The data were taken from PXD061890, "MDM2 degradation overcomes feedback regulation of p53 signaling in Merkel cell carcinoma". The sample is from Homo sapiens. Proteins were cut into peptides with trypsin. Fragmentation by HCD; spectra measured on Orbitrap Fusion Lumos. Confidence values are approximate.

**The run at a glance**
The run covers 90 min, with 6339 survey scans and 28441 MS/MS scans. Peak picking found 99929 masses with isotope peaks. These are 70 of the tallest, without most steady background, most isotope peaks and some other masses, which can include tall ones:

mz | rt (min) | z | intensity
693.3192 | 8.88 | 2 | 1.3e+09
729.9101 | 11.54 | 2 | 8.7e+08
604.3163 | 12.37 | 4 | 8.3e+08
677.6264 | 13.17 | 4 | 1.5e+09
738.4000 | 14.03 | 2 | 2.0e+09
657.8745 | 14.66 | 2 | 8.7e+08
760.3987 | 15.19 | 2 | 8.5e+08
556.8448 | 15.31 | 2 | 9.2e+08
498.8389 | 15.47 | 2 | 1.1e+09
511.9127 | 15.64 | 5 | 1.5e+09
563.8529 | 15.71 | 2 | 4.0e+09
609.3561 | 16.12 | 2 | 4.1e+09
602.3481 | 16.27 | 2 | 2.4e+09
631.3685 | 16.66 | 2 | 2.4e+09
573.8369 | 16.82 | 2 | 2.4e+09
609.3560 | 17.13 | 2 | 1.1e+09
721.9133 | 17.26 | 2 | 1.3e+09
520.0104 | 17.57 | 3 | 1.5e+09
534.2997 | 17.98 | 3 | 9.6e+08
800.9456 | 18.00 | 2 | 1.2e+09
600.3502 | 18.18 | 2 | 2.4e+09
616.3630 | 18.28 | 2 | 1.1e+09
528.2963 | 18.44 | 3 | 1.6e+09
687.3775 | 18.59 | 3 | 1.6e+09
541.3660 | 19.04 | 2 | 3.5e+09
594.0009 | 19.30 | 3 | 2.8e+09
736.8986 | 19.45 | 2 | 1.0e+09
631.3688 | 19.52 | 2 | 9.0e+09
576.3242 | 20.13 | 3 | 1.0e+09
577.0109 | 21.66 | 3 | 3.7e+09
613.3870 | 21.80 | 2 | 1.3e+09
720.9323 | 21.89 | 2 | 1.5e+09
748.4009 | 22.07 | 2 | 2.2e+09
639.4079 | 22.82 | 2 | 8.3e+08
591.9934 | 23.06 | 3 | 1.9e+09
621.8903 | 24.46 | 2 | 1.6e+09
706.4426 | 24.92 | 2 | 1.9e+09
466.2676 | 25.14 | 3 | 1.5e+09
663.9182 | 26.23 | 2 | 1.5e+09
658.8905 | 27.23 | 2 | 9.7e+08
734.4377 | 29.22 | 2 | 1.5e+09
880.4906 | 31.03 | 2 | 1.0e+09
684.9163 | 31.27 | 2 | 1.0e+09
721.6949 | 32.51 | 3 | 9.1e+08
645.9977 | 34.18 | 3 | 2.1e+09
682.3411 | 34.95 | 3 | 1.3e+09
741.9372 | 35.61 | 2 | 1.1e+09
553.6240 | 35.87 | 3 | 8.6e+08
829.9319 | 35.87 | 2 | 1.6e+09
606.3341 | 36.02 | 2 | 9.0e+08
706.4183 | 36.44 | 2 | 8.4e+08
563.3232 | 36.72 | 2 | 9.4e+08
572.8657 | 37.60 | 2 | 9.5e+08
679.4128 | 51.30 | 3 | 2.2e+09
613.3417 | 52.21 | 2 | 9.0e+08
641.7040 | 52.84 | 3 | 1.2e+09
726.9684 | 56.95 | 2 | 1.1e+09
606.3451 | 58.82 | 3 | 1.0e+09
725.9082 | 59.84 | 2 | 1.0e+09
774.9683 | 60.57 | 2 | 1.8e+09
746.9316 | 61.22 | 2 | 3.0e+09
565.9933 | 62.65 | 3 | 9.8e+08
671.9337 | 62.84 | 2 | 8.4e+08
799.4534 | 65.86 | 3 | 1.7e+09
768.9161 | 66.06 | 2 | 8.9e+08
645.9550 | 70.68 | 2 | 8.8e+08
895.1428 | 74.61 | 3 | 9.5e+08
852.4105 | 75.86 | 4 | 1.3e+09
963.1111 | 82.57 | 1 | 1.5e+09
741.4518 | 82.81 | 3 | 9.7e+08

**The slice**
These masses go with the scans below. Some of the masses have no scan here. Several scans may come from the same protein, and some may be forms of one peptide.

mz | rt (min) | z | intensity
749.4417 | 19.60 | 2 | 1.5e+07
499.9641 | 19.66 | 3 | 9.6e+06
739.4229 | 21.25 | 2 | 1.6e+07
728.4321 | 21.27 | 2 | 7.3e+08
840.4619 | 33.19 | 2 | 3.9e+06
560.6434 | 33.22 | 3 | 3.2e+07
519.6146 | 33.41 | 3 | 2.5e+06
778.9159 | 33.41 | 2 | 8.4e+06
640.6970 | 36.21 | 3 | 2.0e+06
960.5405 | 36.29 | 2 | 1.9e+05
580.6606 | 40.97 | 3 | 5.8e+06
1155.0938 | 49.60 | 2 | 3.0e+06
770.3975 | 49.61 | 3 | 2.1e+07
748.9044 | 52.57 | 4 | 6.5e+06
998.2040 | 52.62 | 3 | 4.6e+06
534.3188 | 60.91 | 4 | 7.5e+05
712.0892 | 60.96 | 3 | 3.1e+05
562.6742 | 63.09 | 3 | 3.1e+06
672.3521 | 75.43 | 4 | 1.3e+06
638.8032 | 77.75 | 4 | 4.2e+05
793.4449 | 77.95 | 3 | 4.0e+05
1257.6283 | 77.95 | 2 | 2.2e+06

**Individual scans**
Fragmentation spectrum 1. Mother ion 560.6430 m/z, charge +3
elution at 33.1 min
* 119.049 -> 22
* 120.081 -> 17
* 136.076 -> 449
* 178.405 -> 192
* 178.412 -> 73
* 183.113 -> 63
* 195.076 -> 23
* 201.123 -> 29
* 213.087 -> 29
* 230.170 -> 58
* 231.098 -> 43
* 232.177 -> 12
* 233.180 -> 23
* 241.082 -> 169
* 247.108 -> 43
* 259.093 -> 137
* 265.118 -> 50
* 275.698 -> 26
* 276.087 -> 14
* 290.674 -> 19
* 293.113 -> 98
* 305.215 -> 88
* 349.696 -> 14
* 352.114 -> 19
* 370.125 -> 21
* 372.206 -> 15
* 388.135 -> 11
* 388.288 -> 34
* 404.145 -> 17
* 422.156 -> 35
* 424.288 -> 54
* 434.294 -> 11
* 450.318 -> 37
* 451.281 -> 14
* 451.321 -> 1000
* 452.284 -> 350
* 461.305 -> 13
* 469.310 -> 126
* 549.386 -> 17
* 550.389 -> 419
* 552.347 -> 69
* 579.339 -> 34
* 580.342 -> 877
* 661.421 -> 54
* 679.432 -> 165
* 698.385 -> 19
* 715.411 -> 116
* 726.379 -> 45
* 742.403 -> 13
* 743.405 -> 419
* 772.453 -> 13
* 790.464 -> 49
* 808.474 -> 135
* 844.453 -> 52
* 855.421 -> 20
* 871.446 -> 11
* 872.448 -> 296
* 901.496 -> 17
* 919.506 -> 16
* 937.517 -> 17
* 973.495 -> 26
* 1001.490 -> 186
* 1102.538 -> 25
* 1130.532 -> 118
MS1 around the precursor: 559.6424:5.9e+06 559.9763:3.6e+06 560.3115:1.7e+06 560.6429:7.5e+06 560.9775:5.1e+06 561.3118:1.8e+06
Peptide: [TMTpro]-FQYEEEVK[TMTpro]
Confidence in the match: almost certain, 99%
Marked peaks: 451.321 [y1] | 550.389 [y2] | 275.698 [y2++] | 679.432 [y3] | 808.474 [y4] | 937.517 [y5] | 452.284 [b1] | 580.342 [b2] | 743.405 [b3] | 872.448 [b4] | 1001.490 [b5] | 1130.532 [b6] | 434.294 [y1-NH3] | 661.421 [y3-H2O] | 790.464 [y4-H2O] | 919.506 [y5-H2O] | 726.379 [b3-NH3] | 855.421 [b4-NH3] | 424.288 [a1] | 552.347 [a2] | 715.411 [a3] | 844.453 [a4] | 973.495 [a5] | 1102.538 [a6] | 231.098 [int(EE-CO)] | 241.082 [int(EE-H2O)] | 259.093 [int(EE)] | 265.118 [int(YE-CO)] | 293.113 [int(YE)] | 370.125 [int(EEE-H2O)] | 388.135 [int(EEE)] | 404.145 [int(YEE-H2O)] | 422.156 [int(YEE)] | 120.081 [immonium F] | 136.076 [immonium Y] | 305.215 [intact tag]

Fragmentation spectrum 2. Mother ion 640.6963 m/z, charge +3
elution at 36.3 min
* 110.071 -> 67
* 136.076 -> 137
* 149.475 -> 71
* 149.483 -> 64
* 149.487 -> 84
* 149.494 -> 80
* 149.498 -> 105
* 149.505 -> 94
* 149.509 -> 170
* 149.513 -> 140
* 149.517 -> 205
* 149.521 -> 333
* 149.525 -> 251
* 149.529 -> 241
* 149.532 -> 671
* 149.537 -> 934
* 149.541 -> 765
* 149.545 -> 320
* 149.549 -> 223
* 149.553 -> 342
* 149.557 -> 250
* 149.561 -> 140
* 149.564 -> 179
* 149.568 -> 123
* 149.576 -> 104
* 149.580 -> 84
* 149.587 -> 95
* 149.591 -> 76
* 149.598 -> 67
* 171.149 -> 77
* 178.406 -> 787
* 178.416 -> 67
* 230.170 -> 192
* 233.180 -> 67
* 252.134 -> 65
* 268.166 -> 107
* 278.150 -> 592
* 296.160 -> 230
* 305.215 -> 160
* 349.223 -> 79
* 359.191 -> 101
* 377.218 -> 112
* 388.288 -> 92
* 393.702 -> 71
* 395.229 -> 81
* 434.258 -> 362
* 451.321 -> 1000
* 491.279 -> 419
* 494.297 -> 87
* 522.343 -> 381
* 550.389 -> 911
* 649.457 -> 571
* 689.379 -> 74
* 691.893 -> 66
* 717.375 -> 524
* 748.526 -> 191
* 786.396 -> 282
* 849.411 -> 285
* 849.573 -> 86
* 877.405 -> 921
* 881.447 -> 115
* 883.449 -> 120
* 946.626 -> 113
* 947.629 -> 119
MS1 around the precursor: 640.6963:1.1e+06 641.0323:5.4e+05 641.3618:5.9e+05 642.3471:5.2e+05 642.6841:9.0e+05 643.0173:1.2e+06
Peptide: [TMTpro]-EGPEC[Carbamidomethyl]PPTVVVK[TMTpro]
Confidence in the match: almost certain, 99%
Marked peaks: 451.321 [y1] | 550.389 [y2] | 649.457 [y3] | 748.526 [y4] | 849.573 [y5] | 946.626 [y6] | 522.343 [y7++] | 434.258 [b1] | 491.279 [b2] | 717.375 [b4] | 877.405 [b5] | 689.379 [a4] | 849.411 [a5] | 278.150 [int(PPT-H2O)] | 296.160 [int(PPT)] | 395.229 [int(PPTV)] | 494.297 [int(PPTVV)] | 305.215 [intact tag] | 947.629 [y6 iso1]

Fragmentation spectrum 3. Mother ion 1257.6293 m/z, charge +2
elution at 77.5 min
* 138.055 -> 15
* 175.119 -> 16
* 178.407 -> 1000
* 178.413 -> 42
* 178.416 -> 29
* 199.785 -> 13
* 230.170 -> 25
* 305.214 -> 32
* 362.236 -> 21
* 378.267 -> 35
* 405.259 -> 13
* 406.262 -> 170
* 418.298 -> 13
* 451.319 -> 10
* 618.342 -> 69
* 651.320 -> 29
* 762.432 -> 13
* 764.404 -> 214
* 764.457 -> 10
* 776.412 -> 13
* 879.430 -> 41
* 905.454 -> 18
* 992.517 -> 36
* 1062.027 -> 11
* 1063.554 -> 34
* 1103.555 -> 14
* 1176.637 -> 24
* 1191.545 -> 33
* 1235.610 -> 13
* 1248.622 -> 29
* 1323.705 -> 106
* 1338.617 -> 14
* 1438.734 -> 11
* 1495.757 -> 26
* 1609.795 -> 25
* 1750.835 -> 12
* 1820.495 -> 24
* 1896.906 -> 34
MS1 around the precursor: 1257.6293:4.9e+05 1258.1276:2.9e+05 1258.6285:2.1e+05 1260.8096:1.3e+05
Peptide: [TMTpro]-TPDGTENGDFLALDLGGTNFR
Confidence in the match: almost certain, 99%
Marked peaks: 175.119 [y1] | 651.320 [y6] | 764.404 [y7] | 879.430 [y8] | 992.517 [y9] | 1063.554 [y10] | 1176.637 [y11] | 1323.705 [y12] | 1438.734 [y13] | 1495.757 [y14] | 1609.795 [y15] | 1896.906 [y18] | 406.262 [b1] | 618.342 [b3] | 776.412 [b5] | 905.454 [b6] | 1191.545 [b9] | 1338.617 [b10] | 1750.835 [b14] | 378.267 [a1] | 1248.622 [parent-H2O++] | 305.214 [intact tag]

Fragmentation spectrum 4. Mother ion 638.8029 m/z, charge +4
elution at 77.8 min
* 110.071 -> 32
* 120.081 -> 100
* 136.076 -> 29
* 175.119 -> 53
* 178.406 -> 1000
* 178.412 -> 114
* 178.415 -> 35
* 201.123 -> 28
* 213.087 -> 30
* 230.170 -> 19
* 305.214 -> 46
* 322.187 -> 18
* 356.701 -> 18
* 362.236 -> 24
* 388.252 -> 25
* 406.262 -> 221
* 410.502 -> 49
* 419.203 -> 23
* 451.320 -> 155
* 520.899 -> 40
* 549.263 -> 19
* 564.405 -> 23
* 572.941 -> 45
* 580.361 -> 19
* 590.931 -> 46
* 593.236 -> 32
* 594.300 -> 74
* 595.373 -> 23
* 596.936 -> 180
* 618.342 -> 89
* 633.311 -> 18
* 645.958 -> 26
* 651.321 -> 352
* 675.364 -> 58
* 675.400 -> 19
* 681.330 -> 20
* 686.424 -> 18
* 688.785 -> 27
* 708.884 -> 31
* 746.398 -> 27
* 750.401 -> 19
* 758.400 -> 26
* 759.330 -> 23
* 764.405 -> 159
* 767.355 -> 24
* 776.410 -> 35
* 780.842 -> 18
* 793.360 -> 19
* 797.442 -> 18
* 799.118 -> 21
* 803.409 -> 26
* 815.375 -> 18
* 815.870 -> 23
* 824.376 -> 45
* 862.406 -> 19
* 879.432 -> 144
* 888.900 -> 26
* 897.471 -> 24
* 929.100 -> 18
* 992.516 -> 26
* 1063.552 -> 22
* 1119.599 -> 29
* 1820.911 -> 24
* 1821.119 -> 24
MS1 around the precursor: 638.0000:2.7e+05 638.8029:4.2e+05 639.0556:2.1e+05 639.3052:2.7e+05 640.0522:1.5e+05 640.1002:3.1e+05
Relative to scan 3, the neutral mass is about 37.94 Da heavier. Shared peaks include that scan's b3, b5, y1, y6, y7, y8, y9 and y10.
Peptide: [TMTpro]-TPDGTENGDFLALDLGGTNFR plus a calcium ion in place of two protons (+37.947 Da), site not determined
Confidence in the match: highly likely, 90%
Marked peaks: 175.119 [y1] | 322.187 [y2] | 594.300 [y5] | 651.321 [y6] | 764.405 [y7] | 879.432 [y8] | 992.516 [y9] | 1063.552 [y10] | 767.355 [y14++] | 824.376 [y15++] | 888.900 [y16++] | 406.262 [b1] | 618.342 [b3] | 675.364 [b4] | 776.410 [b5] | 419.203 [y3-NH3] | 633.311 [y6-H2O] | 746.398 [y7-H2O] | 862.406 [y8-NH3] | 815.375 [y15-H2O++] | 815.870 [y15-NH3++] | 758.400 [b5-H2O] | 120.081 [immonium F] | 305.214 [intact tag]

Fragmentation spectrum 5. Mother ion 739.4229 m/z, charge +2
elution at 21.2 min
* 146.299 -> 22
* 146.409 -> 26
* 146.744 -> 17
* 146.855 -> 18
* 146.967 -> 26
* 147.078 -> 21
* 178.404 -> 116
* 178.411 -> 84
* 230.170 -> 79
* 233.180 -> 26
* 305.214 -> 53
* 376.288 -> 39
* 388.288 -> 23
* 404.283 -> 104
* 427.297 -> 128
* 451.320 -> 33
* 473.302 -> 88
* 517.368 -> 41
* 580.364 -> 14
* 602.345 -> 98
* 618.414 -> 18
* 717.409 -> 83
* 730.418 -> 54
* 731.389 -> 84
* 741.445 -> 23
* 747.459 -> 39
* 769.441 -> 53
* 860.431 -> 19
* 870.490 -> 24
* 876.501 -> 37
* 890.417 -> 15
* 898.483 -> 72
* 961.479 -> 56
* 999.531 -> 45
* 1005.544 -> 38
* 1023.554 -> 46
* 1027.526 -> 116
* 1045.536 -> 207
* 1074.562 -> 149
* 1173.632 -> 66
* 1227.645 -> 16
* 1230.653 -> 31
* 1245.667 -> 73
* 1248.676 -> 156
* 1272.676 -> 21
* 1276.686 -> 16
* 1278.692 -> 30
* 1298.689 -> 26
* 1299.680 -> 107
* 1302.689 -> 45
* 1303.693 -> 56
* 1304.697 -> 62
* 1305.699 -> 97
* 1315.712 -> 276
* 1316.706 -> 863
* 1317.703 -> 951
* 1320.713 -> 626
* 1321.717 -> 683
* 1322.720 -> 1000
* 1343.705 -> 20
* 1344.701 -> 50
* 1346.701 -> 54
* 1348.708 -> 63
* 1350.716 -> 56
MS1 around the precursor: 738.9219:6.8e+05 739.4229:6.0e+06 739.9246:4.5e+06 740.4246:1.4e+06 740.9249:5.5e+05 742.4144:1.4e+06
Peptide: [TMTpro]-VITEEEK[TMTpro] plus a sodium ion in place of a proton (+21.982 Da), site not determined
Confidence in the match: less likely, 35%
Marked peaks: 451.320 [y1] | 602.345 [y2] | 731.389 [y3] | 860.431 [y4] | 961.479 [y5] | 1074.562 [y6] | 404.283 [b1] | 517.368 [b2] | 618.414 [b3] | 747.459 [b4] | 876.501 [b5] | 1027.526 [b6] | 376.288 [a1] | 999.531 [a6] | 730.418 [parent-H2O++] | 305.214 [intact tag]

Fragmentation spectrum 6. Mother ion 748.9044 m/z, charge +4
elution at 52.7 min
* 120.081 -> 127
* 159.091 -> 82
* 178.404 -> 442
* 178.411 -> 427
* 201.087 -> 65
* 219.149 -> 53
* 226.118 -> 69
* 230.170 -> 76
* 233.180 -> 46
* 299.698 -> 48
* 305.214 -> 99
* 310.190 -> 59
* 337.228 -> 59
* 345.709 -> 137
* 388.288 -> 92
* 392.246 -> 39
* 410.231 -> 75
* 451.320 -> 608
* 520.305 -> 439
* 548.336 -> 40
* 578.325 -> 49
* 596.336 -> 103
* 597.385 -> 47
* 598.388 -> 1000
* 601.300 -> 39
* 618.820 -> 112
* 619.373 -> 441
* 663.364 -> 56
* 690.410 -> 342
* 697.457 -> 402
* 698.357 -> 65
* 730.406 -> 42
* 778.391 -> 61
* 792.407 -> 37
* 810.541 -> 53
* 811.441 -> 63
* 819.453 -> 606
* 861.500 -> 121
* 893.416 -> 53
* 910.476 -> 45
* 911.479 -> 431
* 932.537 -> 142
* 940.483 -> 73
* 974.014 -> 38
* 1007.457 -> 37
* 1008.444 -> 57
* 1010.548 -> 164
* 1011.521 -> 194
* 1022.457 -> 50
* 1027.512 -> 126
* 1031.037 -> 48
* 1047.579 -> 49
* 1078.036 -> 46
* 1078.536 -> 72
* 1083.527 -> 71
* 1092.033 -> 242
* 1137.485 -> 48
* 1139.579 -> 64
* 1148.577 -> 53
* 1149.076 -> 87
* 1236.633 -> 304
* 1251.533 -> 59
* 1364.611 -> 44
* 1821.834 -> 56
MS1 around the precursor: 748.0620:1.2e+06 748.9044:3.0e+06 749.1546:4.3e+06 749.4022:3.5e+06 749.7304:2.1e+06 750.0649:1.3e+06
Peptide: [TMTpro]-SQVAELNDDDK[TMTpro]DDEIVFK[TMTpro]
Confidence in the match: almost certain, 99%
Marked peaks: 451.320 [y1] | 598.388 [y2] | 299.698 [y2++] | 697.457 [y3] | 810.541 [y4] | 974.014 [y11++] | 1031.037 [y12++] | 392.246 [b1] | 520.305 [b2] | 619.373 [b3] | 690.410 [b4] | 819.453 [b5] | 932.537 [b6] | 1027.512 [b13++] | 1092.033 [b14++] | 1148.577 [b15++] | 1083.527 [b14-NH3++] | 1139.579 [b15-H2O++] | 201.087 [int(AE)] | 548.336 [int(DK[TMTpro])] | 663.364 [int(DDK[TMTpro])] | 778.391 [int(DDDK[TMTpro])] | 792.407 [int(K[TMTpro]DDE)] | 120.081 [immonium F] | 305.214 [intact tag] | 1149.076 [b15++ iso1]

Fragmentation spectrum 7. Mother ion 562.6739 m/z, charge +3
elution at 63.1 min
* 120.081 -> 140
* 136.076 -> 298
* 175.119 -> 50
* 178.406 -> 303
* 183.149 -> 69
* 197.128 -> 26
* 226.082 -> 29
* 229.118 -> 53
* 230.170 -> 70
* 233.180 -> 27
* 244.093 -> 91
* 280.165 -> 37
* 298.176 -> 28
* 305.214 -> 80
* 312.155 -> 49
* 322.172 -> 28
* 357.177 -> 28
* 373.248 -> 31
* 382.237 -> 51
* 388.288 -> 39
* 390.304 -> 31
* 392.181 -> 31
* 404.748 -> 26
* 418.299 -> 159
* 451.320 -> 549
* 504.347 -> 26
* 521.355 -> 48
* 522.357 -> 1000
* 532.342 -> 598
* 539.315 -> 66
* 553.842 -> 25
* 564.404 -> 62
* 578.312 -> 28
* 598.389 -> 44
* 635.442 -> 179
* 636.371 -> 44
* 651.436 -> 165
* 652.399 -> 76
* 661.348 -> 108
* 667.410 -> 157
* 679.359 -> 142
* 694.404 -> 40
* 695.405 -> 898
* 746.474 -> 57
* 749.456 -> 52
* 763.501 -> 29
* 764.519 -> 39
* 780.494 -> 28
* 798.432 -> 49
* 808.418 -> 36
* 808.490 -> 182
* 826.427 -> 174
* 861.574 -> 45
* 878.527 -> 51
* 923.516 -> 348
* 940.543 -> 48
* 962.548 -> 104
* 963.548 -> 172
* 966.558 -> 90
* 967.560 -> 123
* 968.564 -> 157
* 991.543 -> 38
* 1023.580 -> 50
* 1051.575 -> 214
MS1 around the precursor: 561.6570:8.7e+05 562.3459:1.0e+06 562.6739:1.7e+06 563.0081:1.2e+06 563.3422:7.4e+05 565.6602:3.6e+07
Peptide: [TMTpro]-LNYLDQIAK[TMTpro]
Confidence in the match: almost certain, 99%
Marked peaks: 451.320 [y1] | 522.357 [y2] | 635.442 [y3] | 763.501 [y4] | 878.527 [y5] | 418.299 [b1] | 532.342 [b2] | 695.405 [b3] | 808.490 [b4] | 923.516 [b5] | 1051.575 [b6] | 746.474 [y4-NH3] | 390.304 [a1] | 504.347 [a2] | 667.410 [a3] | 780.494 [a4] | 1023.580 [a6] | 229.118 [int(LD)] | 244.093 [int(DQ)] | 357.177 [int(LDQ)] | 392.181 [int(YLD)] | 136.076 [immonium Y] | 305.214 [intact tag]

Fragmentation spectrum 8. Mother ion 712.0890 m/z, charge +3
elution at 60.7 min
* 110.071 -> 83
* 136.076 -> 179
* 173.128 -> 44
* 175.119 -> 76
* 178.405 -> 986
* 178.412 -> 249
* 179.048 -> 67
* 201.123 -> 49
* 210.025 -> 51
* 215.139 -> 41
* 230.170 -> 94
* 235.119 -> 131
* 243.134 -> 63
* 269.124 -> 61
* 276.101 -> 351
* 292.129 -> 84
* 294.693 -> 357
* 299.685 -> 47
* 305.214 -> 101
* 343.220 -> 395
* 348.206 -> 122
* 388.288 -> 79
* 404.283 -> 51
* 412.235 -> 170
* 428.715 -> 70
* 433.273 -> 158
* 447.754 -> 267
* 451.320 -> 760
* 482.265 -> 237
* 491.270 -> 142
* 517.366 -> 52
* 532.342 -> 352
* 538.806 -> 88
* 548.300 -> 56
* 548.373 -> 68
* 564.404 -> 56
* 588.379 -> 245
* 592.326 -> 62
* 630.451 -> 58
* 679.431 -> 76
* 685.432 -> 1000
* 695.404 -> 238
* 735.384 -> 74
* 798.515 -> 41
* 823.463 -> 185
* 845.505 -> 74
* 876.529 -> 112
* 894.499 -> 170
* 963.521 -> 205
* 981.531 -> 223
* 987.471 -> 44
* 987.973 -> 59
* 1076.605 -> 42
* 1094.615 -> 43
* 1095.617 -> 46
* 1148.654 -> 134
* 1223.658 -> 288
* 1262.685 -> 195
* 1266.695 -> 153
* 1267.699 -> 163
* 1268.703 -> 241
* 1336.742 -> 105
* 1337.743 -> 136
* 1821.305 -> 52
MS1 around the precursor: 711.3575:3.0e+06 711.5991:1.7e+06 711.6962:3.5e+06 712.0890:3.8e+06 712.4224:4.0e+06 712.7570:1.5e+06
Peptide: [TMTpro]-QVYQASLELIPHK[TMTpro]
Confidence in the match: almost certain, 99%
Marked peaks: 451.320 [y1] | 588.379 [y2] | 294.693 [y2++] | 685.432 [y3] | 343.220 [y3++] | 798.515 [y4] | 433.273 [b1] | 532.342 [b2] | 695.404 [b3] | 823.463 [b4] | 894.499 [b5] | 981.531 [b6] | 1094.615 [b7] | 1223.658 [b8] | 1336.742 [b9] | 963.521 [b6-H2O] | 1076.605 [b7-H2O] | 173.128 [int(SL-CO)] | 201.123 [int(SL)] | 215.139 [int(LE-CO)] | 235.119 [int(PH)] | 243.134 [int(LE)] | 292.129 [int(YQ)] | 110.071 [immonium H] | 136.076 [immonium Y] | 305.214 [intact tag] | 1095.617 [b7 iso1] | 1337.743 [b9 iso1]

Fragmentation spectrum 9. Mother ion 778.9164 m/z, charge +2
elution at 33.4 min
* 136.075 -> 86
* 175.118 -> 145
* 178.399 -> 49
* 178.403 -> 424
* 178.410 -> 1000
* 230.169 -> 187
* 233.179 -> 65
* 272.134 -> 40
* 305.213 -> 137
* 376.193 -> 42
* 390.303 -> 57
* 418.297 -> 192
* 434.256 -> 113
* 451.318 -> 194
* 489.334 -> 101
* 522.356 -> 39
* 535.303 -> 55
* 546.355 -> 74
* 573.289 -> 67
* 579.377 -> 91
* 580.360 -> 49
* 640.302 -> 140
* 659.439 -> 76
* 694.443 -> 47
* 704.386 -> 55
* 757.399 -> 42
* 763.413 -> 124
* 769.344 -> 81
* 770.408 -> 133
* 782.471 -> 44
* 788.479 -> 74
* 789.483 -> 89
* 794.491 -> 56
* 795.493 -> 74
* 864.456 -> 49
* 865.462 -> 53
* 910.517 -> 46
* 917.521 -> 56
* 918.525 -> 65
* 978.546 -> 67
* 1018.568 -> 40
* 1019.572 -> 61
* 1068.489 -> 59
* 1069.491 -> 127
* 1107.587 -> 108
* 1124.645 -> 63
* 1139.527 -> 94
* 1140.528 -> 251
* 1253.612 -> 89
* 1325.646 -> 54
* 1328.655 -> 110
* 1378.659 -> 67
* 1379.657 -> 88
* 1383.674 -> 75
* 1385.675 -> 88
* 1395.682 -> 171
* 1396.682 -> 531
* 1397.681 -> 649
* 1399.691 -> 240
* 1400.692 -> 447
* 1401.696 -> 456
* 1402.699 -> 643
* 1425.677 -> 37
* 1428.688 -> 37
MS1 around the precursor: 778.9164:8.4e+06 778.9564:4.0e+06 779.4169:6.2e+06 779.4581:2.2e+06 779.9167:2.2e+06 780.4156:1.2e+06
Peptide: [TMTpro]-IQLEEYSNTR
Confidence in the match: highly likely, 90%
Marked peaks: 175.118 [y1] | 640.302 [y5] | 769.344 [y6] | 1139.527 [y9] | 418.297 [b1] | 546.355 [b2] | 659.439 [b3] | 788.479 [b4] | 917.521 [b5] | 390.303 [a1] | 136.075 [immonium Y] | 305.213 [intact tag] | 918.525 [b5 iso1]

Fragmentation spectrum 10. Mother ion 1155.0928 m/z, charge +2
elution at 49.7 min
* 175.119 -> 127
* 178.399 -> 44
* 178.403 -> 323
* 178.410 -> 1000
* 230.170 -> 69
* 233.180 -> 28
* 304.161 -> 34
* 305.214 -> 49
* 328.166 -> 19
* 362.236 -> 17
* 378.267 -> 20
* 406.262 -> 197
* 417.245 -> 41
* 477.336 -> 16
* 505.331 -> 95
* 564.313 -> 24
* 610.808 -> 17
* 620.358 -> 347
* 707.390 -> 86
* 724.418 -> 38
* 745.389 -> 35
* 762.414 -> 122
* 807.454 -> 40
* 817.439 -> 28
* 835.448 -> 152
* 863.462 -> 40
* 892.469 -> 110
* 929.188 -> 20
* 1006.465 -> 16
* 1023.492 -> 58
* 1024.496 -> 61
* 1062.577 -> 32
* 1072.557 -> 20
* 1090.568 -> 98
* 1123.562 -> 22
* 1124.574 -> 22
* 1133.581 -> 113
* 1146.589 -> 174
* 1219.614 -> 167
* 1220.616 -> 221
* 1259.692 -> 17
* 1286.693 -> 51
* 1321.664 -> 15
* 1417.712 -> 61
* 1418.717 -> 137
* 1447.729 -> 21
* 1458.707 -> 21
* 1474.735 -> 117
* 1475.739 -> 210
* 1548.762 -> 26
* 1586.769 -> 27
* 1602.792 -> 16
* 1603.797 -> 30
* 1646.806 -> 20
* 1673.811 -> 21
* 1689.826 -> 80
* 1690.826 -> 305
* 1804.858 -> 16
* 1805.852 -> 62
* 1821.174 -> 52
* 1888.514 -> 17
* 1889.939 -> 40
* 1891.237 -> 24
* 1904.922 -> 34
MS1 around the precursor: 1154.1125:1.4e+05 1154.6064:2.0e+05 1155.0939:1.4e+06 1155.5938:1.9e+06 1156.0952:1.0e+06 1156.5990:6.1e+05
Peptide: [TMTpro]-TVDSQGPTPVC[Carbamidomethyl]TPTFLER
Confidence in the match: almost certain, 99%
Marked peaks: 175.119 [y1] | 304.161 [y2] | 417.245 [y3] | 564.313 [y4] | 762.414 [y6] | 863.462 [y7] | 1023.492 [y8] | 1219.614 [y10] | 1417.712 [y12] | 1474.735 [y13] | 1602.792 [y14] | 1689.826 [y15] | 1804.858 [y16] | 406.262 [b1] | 505.331 [b2] | 620.358 [b3] | 707.390 [b4] | 835.448 [b5] | 892.469 [b6] | 1090.568 [b8] | 1286.693 [b10] | 745.389 [y6-NH3] | 1006.465 [y8-NH3] | 817.439 [b5-H2O] | 1072.557 [b8-H2O] | 378.267 [a1] | 477.336 [a2] | 807.454 [a5] | 1062.577 [a8] | 305.214 [intact tag] | 1024.496 [y8 iso1] | 1220.616 [y10 iso1] | 1603.797 [y14 iso1]

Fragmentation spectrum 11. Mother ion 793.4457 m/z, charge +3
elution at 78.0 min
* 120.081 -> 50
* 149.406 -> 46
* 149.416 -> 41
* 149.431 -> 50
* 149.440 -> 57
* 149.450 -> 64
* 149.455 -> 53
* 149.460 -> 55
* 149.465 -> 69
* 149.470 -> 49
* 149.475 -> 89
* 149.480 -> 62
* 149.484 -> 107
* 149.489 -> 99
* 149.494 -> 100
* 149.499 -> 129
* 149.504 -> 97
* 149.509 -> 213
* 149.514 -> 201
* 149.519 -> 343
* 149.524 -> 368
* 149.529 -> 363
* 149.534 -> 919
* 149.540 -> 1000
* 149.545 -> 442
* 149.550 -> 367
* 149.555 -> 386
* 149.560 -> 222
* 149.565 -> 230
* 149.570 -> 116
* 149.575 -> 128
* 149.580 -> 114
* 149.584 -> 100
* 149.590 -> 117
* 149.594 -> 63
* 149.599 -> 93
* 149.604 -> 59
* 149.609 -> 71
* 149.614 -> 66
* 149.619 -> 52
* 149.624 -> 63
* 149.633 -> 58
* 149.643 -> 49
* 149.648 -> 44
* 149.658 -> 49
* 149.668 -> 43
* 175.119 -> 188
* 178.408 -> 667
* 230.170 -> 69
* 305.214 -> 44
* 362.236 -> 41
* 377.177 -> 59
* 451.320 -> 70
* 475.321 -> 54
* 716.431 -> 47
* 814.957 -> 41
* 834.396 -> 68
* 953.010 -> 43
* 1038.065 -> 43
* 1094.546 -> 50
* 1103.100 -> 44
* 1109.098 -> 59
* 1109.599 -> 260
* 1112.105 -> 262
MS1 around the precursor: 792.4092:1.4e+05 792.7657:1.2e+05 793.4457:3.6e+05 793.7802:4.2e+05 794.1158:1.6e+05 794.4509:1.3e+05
Peptide: [TMTpro]-GIFETK[TMTpro]FLSQIESDR
Confidence in the match: highly likely, 90%
Marked peaks: 175.119 [y1] | 377.177 [y3] | 834.396 [y7] | 1094.546 [y9] | 362.236 [b1] | 475.321 [b2] | 716.431 [b7++] | 120.081 [immonium F] | 305.214 [intact tag]

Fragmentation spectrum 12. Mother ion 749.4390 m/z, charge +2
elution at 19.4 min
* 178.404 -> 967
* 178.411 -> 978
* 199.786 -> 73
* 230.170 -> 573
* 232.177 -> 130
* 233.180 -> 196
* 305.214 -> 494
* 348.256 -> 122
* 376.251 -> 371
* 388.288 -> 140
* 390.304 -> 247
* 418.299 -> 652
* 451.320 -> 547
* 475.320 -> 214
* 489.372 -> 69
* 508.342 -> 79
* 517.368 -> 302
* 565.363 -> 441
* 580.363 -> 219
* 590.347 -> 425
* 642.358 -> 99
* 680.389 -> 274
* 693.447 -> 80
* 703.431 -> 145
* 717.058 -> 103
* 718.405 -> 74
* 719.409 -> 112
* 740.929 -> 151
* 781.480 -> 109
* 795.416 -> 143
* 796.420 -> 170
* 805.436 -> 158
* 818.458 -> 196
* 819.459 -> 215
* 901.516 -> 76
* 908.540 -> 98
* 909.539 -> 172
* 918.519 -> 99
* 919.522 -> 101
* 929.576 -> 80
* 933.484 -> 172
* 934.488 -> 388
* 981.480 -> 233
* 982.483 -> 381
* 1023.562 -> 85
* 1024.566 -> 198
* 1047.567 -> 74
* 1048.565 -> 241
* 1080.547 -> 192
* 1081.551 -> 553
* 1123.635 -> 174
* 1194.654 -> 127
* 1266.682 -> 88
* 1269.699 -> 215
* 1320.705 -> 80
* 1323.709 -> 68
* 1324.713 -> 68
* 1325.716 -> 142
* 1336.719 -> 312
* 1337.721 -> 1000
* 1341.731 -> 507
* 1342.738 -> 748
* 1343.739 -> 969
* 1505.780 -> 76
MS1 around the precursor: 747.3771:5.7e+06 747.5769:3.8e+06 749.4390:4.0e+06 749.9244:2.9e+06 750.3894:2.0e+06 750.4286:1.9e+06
Peptide: [TMTpro]-AVDQSIEK[TMTpro]
Confidence in the match: almost certain, 99%
Marked peaks: 451.320 [y1] | 580.363 [y2] | 693.447 [y3] | 908.540 [y5] | 1023.562 [y6] | 376.251 [b1] | 475.320 [b2] | 590.347 [b3] | 718.405 [b4] | 805.436 [b5] | 918.519 [b6] | 1047.567 [b7] | 348.256 [a1] | 740.929 [parent-NH3++] | 305.214 [intact tag] | 919.522 [b6 iso1]

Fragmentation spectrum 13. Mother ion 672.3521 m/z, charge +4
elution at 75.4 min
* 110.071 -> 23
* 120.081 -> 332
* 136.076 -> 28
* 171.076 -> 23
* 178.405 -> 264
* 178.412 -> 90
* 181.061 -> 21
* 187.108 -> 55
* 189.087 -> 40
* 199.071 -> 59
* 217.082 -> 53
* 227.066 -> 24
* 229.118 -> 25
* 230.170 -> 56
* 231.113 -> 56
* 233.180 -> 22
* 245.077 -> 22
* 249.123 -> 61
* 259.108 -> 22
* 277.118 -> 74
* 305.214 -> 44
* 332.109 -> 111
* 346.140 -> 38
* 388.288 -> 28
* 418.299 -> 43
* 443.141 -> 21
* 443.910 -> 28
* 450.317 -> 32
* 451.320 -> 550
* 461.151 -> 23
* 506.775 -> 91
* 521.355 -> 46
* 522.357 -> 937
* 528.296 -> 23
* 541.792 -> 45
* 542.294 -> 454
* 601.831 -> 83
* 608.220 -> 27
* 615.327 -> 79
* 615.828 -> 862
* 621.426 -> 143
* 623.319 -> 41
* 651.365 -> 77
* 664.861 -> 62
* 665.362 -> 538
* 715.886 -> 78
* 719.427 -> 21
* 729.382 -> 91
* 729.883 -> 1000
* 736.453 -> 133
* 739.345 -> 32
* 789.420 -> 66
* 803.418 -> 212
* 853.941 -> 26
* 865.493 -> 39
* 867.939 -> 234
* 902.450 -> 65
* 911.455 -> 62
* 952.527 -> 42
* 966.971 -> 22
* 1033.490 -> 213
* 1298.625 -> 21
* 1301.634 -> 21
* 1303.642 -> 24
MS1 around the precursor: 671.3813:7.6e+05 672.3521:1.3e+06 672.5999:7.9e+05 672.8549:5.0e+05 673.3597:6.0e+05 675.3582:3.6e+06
Peptide: TGNSK[TMTpro]GYAFVEFESEDVAK[TMTpro]
Confidence in the match: almost certain, 99%
Marked peaks: 451.320 [y1] | 522.357 [y2] | 621.426 [y3] | 736.453 [y4] | 865.493 [y5] | 952.527 [y6] | 506.775 [b7++] | 542.294 [b8++] | 615.828 [b9++] | 665.362 [b10++] | 729.883 [b11++] | 803.418 [b12++] | 867.939 [b13++] | 911.455 [b14++] | 1033.490 [b16++] | 719.427 [y4-NH3] | 902.450 [b14-H2O++] | 966.971 [b15-H2O++] | 189.087 [int(ES-CO)] | 199.071 [int(ES-H2O)] | 217.082 [int(ES)] | 227.066 [int(ED-H2O)] | 229.118 [int(VE)] | 245.077 [int(ED)] | 249.123 [int(EF-CO)] | 259.108 [int(EF-H2O)] | 277.118 [int(EF)] | 332.109 [int(SED)] | 461.151 [int(ESED)] | 120.081 [immonium F] | 136.076 [immonium Y] | 305.214 [intact tag]

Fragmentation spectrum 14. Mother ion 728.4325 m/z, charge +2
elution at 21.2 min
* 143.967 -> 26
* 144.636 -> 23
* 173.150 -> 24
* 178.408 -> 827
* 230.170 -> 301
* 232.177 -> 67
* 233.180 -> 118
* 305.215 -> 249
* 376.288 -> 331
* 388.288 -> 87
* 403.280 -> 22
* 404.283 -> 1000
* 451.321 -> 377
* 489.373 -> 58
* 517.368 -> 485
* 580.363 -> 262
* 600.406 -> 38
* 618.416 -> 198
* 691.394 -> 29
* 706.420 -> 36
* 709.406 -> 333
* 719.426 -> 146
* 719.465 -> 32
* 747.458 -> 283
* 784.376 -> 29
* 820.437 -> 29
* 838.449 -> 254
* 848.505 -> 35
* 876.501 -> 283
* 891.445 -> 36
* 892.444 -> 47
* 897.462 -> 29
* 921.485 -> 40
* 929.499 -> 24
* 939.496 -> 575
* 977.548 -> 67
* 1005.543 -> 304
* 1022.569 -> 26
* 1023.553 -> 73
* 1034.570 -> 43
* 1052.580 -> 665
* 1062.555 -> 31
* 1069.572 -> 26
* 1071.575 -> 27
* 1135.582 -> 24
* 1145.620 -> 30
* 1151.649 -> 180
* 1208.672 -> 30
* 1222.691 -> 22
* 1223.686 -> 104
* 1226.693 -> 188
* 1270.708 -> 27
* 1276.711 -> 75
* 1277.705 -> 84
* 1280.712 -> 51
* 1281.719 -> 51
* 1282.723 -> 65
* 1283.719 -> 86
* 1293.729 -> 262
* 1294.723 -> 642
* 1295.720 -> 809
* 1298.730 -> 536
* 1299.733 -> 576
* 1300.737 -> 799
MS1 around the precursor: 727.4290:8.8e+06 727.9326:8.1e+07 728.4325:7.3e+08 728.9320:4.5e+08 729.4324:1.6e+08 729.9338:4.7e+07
Peptide: [TMTpro]-VITEEEK[TMTpro]
Confidence in the match: about even, 50%
Alternatives: [TMTpro]-VLTEEEK[TMTpro], about even, 50%
The I/L forms fit the peaks equally well.
Marked peaks under the best match: 451.321 [y1] | 580.363 [y2] | 709.406 [y3] | 838.449 [y4] | 939.496 [y5] | 1052.580 [y6] | 404.283 [b1] | 517.368 [b2] | 618.416 [b3] | 747.458 [b4] | 876.501 [b5] | 1005.543 [b6] | 691.394 [y3-H2O] | 820.437 [y4-H2O] | 921.485 [y5-H2O] | 1034.570 [y6-H2O] | 600.406 [b3-H2O] | 376.288 [a1] | 489.373 [a2] | 719.465 [a4] | 848.505 [a5] | 977.548 [a6] | 719.426 [parent-H2O++] | 305.215 [intact tag]

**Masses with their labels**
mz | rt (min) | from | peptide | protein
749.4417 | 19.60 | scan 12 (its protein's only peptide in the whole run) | [TMTpro]-AVDQSIEK[TMTpro] | SCARB2 (rests on one peptide)
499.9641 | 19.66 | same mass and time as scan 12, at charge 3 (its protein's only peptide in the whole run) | [TMTpro]-AVDQSIEK[TMTpro] | SCARB2 (rests on one peptide)
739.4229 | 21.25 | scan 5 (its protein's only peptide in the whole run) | [TMTpro]-VITEEEK[TMTpro] plus a sodium ion in place of a proton (+21.982 Da), site not determined (only a guess) | RPL13 (or a close relative), if the peptide is right (rests on one peptide)
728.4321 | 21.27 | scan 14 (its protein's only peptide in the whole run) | [TMTpro]-VITEEEK[TMTpro] (I or L uncertain) | RPL13 (or a close relative) (rests on one peptide)
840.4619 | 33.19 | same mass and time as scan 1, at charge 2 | [TMTpro]-FQYEEEVK[TMTpro] | CRNKL1
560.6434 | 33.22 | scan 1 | [TMTpro]-FQYEEEVK[TMTpro] | CRNKL1
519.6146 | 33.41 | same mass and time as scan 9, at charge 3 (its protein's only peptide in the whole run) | [TMTpro]-IQLEEYSNTR | CGAS (rests on one peptide)
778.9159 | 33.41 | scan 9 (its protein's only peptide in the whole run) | [TMTpro]-IQLEEYSNTR | CGAS (rests on one peptide)
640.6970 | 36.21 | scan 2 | [TMTpro]-EGPEC[Carbamidomethyl]PPTVVVK[TMTpro] | KDM5C
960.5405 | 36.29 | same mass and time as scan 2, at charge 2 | [TMTpro]-EGPEC[Carbamidomethyl]PPTVVVK[TMTpro] | KDM5C
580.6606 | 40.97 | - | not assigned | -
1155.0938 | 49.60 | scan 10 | [TMTpro]-TVDSQGPTPVC[Carbamidomethyl]TPTFLER | NIFK
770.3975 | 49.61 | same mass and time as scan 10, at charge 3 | [TMTpro]-TVDSQGPTPVC[Carbamidomethyl]TPTFLER | NIFK
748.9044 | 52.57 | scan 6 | [TMTpro]-SQVAELNDDDK[TMTpro]DDEIVFK[TMTpro] | NIFK
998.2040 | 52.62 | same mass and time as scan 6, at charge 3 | [TMTpro]-SQVAELNDDDK[TMTpro]DDEIVFK[TMTpro] | NIFK
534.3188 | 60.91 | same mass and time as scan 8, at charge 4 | [TMTpro]-QVYQASLELIPHK[TMTpro] | CRNKL1
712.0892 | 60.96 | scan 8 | [TMTpro]-QVYQASLELIPHK[TMTpro] | CRNKL1
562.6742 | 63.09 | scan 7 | [TMTpro]-LNYLDQIAK[TMTpro] | KDM5C (or a close relative)
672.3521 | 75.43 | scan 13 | TGNSK[TMTpro]GYAFVEFESEDVAK[TMTpro] | NIFK
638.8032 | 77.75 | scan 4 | [TMTpro]-TPDGTENGDFLALDLGGTNFR and a calcium ion in place of two protons (+37.947 Da), position not fixed by the fragments | HK1
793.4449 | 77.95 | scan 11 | [TMTpro]-GIFETK[TMTpro]FLSQIESDR | HK1 (or a close relative)
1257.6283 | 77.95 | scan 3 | [TMTpro]-TPDGTENGDFLALDLGGTNFR | HK1

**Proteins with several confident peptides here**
- Scans 1 and 8: 2 peptides of Crooked neck-like protein 1 (CRNKL1, Q9BZJ0). These scans cover residues 478-485 and 556-568 of its 848 residues.
- Scans 2 and 7: 2 peptides of Lysine-specific demethylase 5C (KDM5C, P41229). These scans cover residues 83-91 and 263-274 of its 1560 residues. 1 of the peptides could also come from a close relative.
- Scans 3, 4 and 11: 2 peptides of Hexokinase-1 (HK1, P19367). These scans cover residues 519-539 and 780-794 of its 917 residues. 1 of the peptides could also come from a close relative.
- Scans 6, 10 and 13: 3 peptides of MKI67 FHA domain-interacting nucleolar phosphoprotein (NIFK, Q9BYG3). These scans cover residues 82-100, 227-244 and 247-264 of its 293 residues.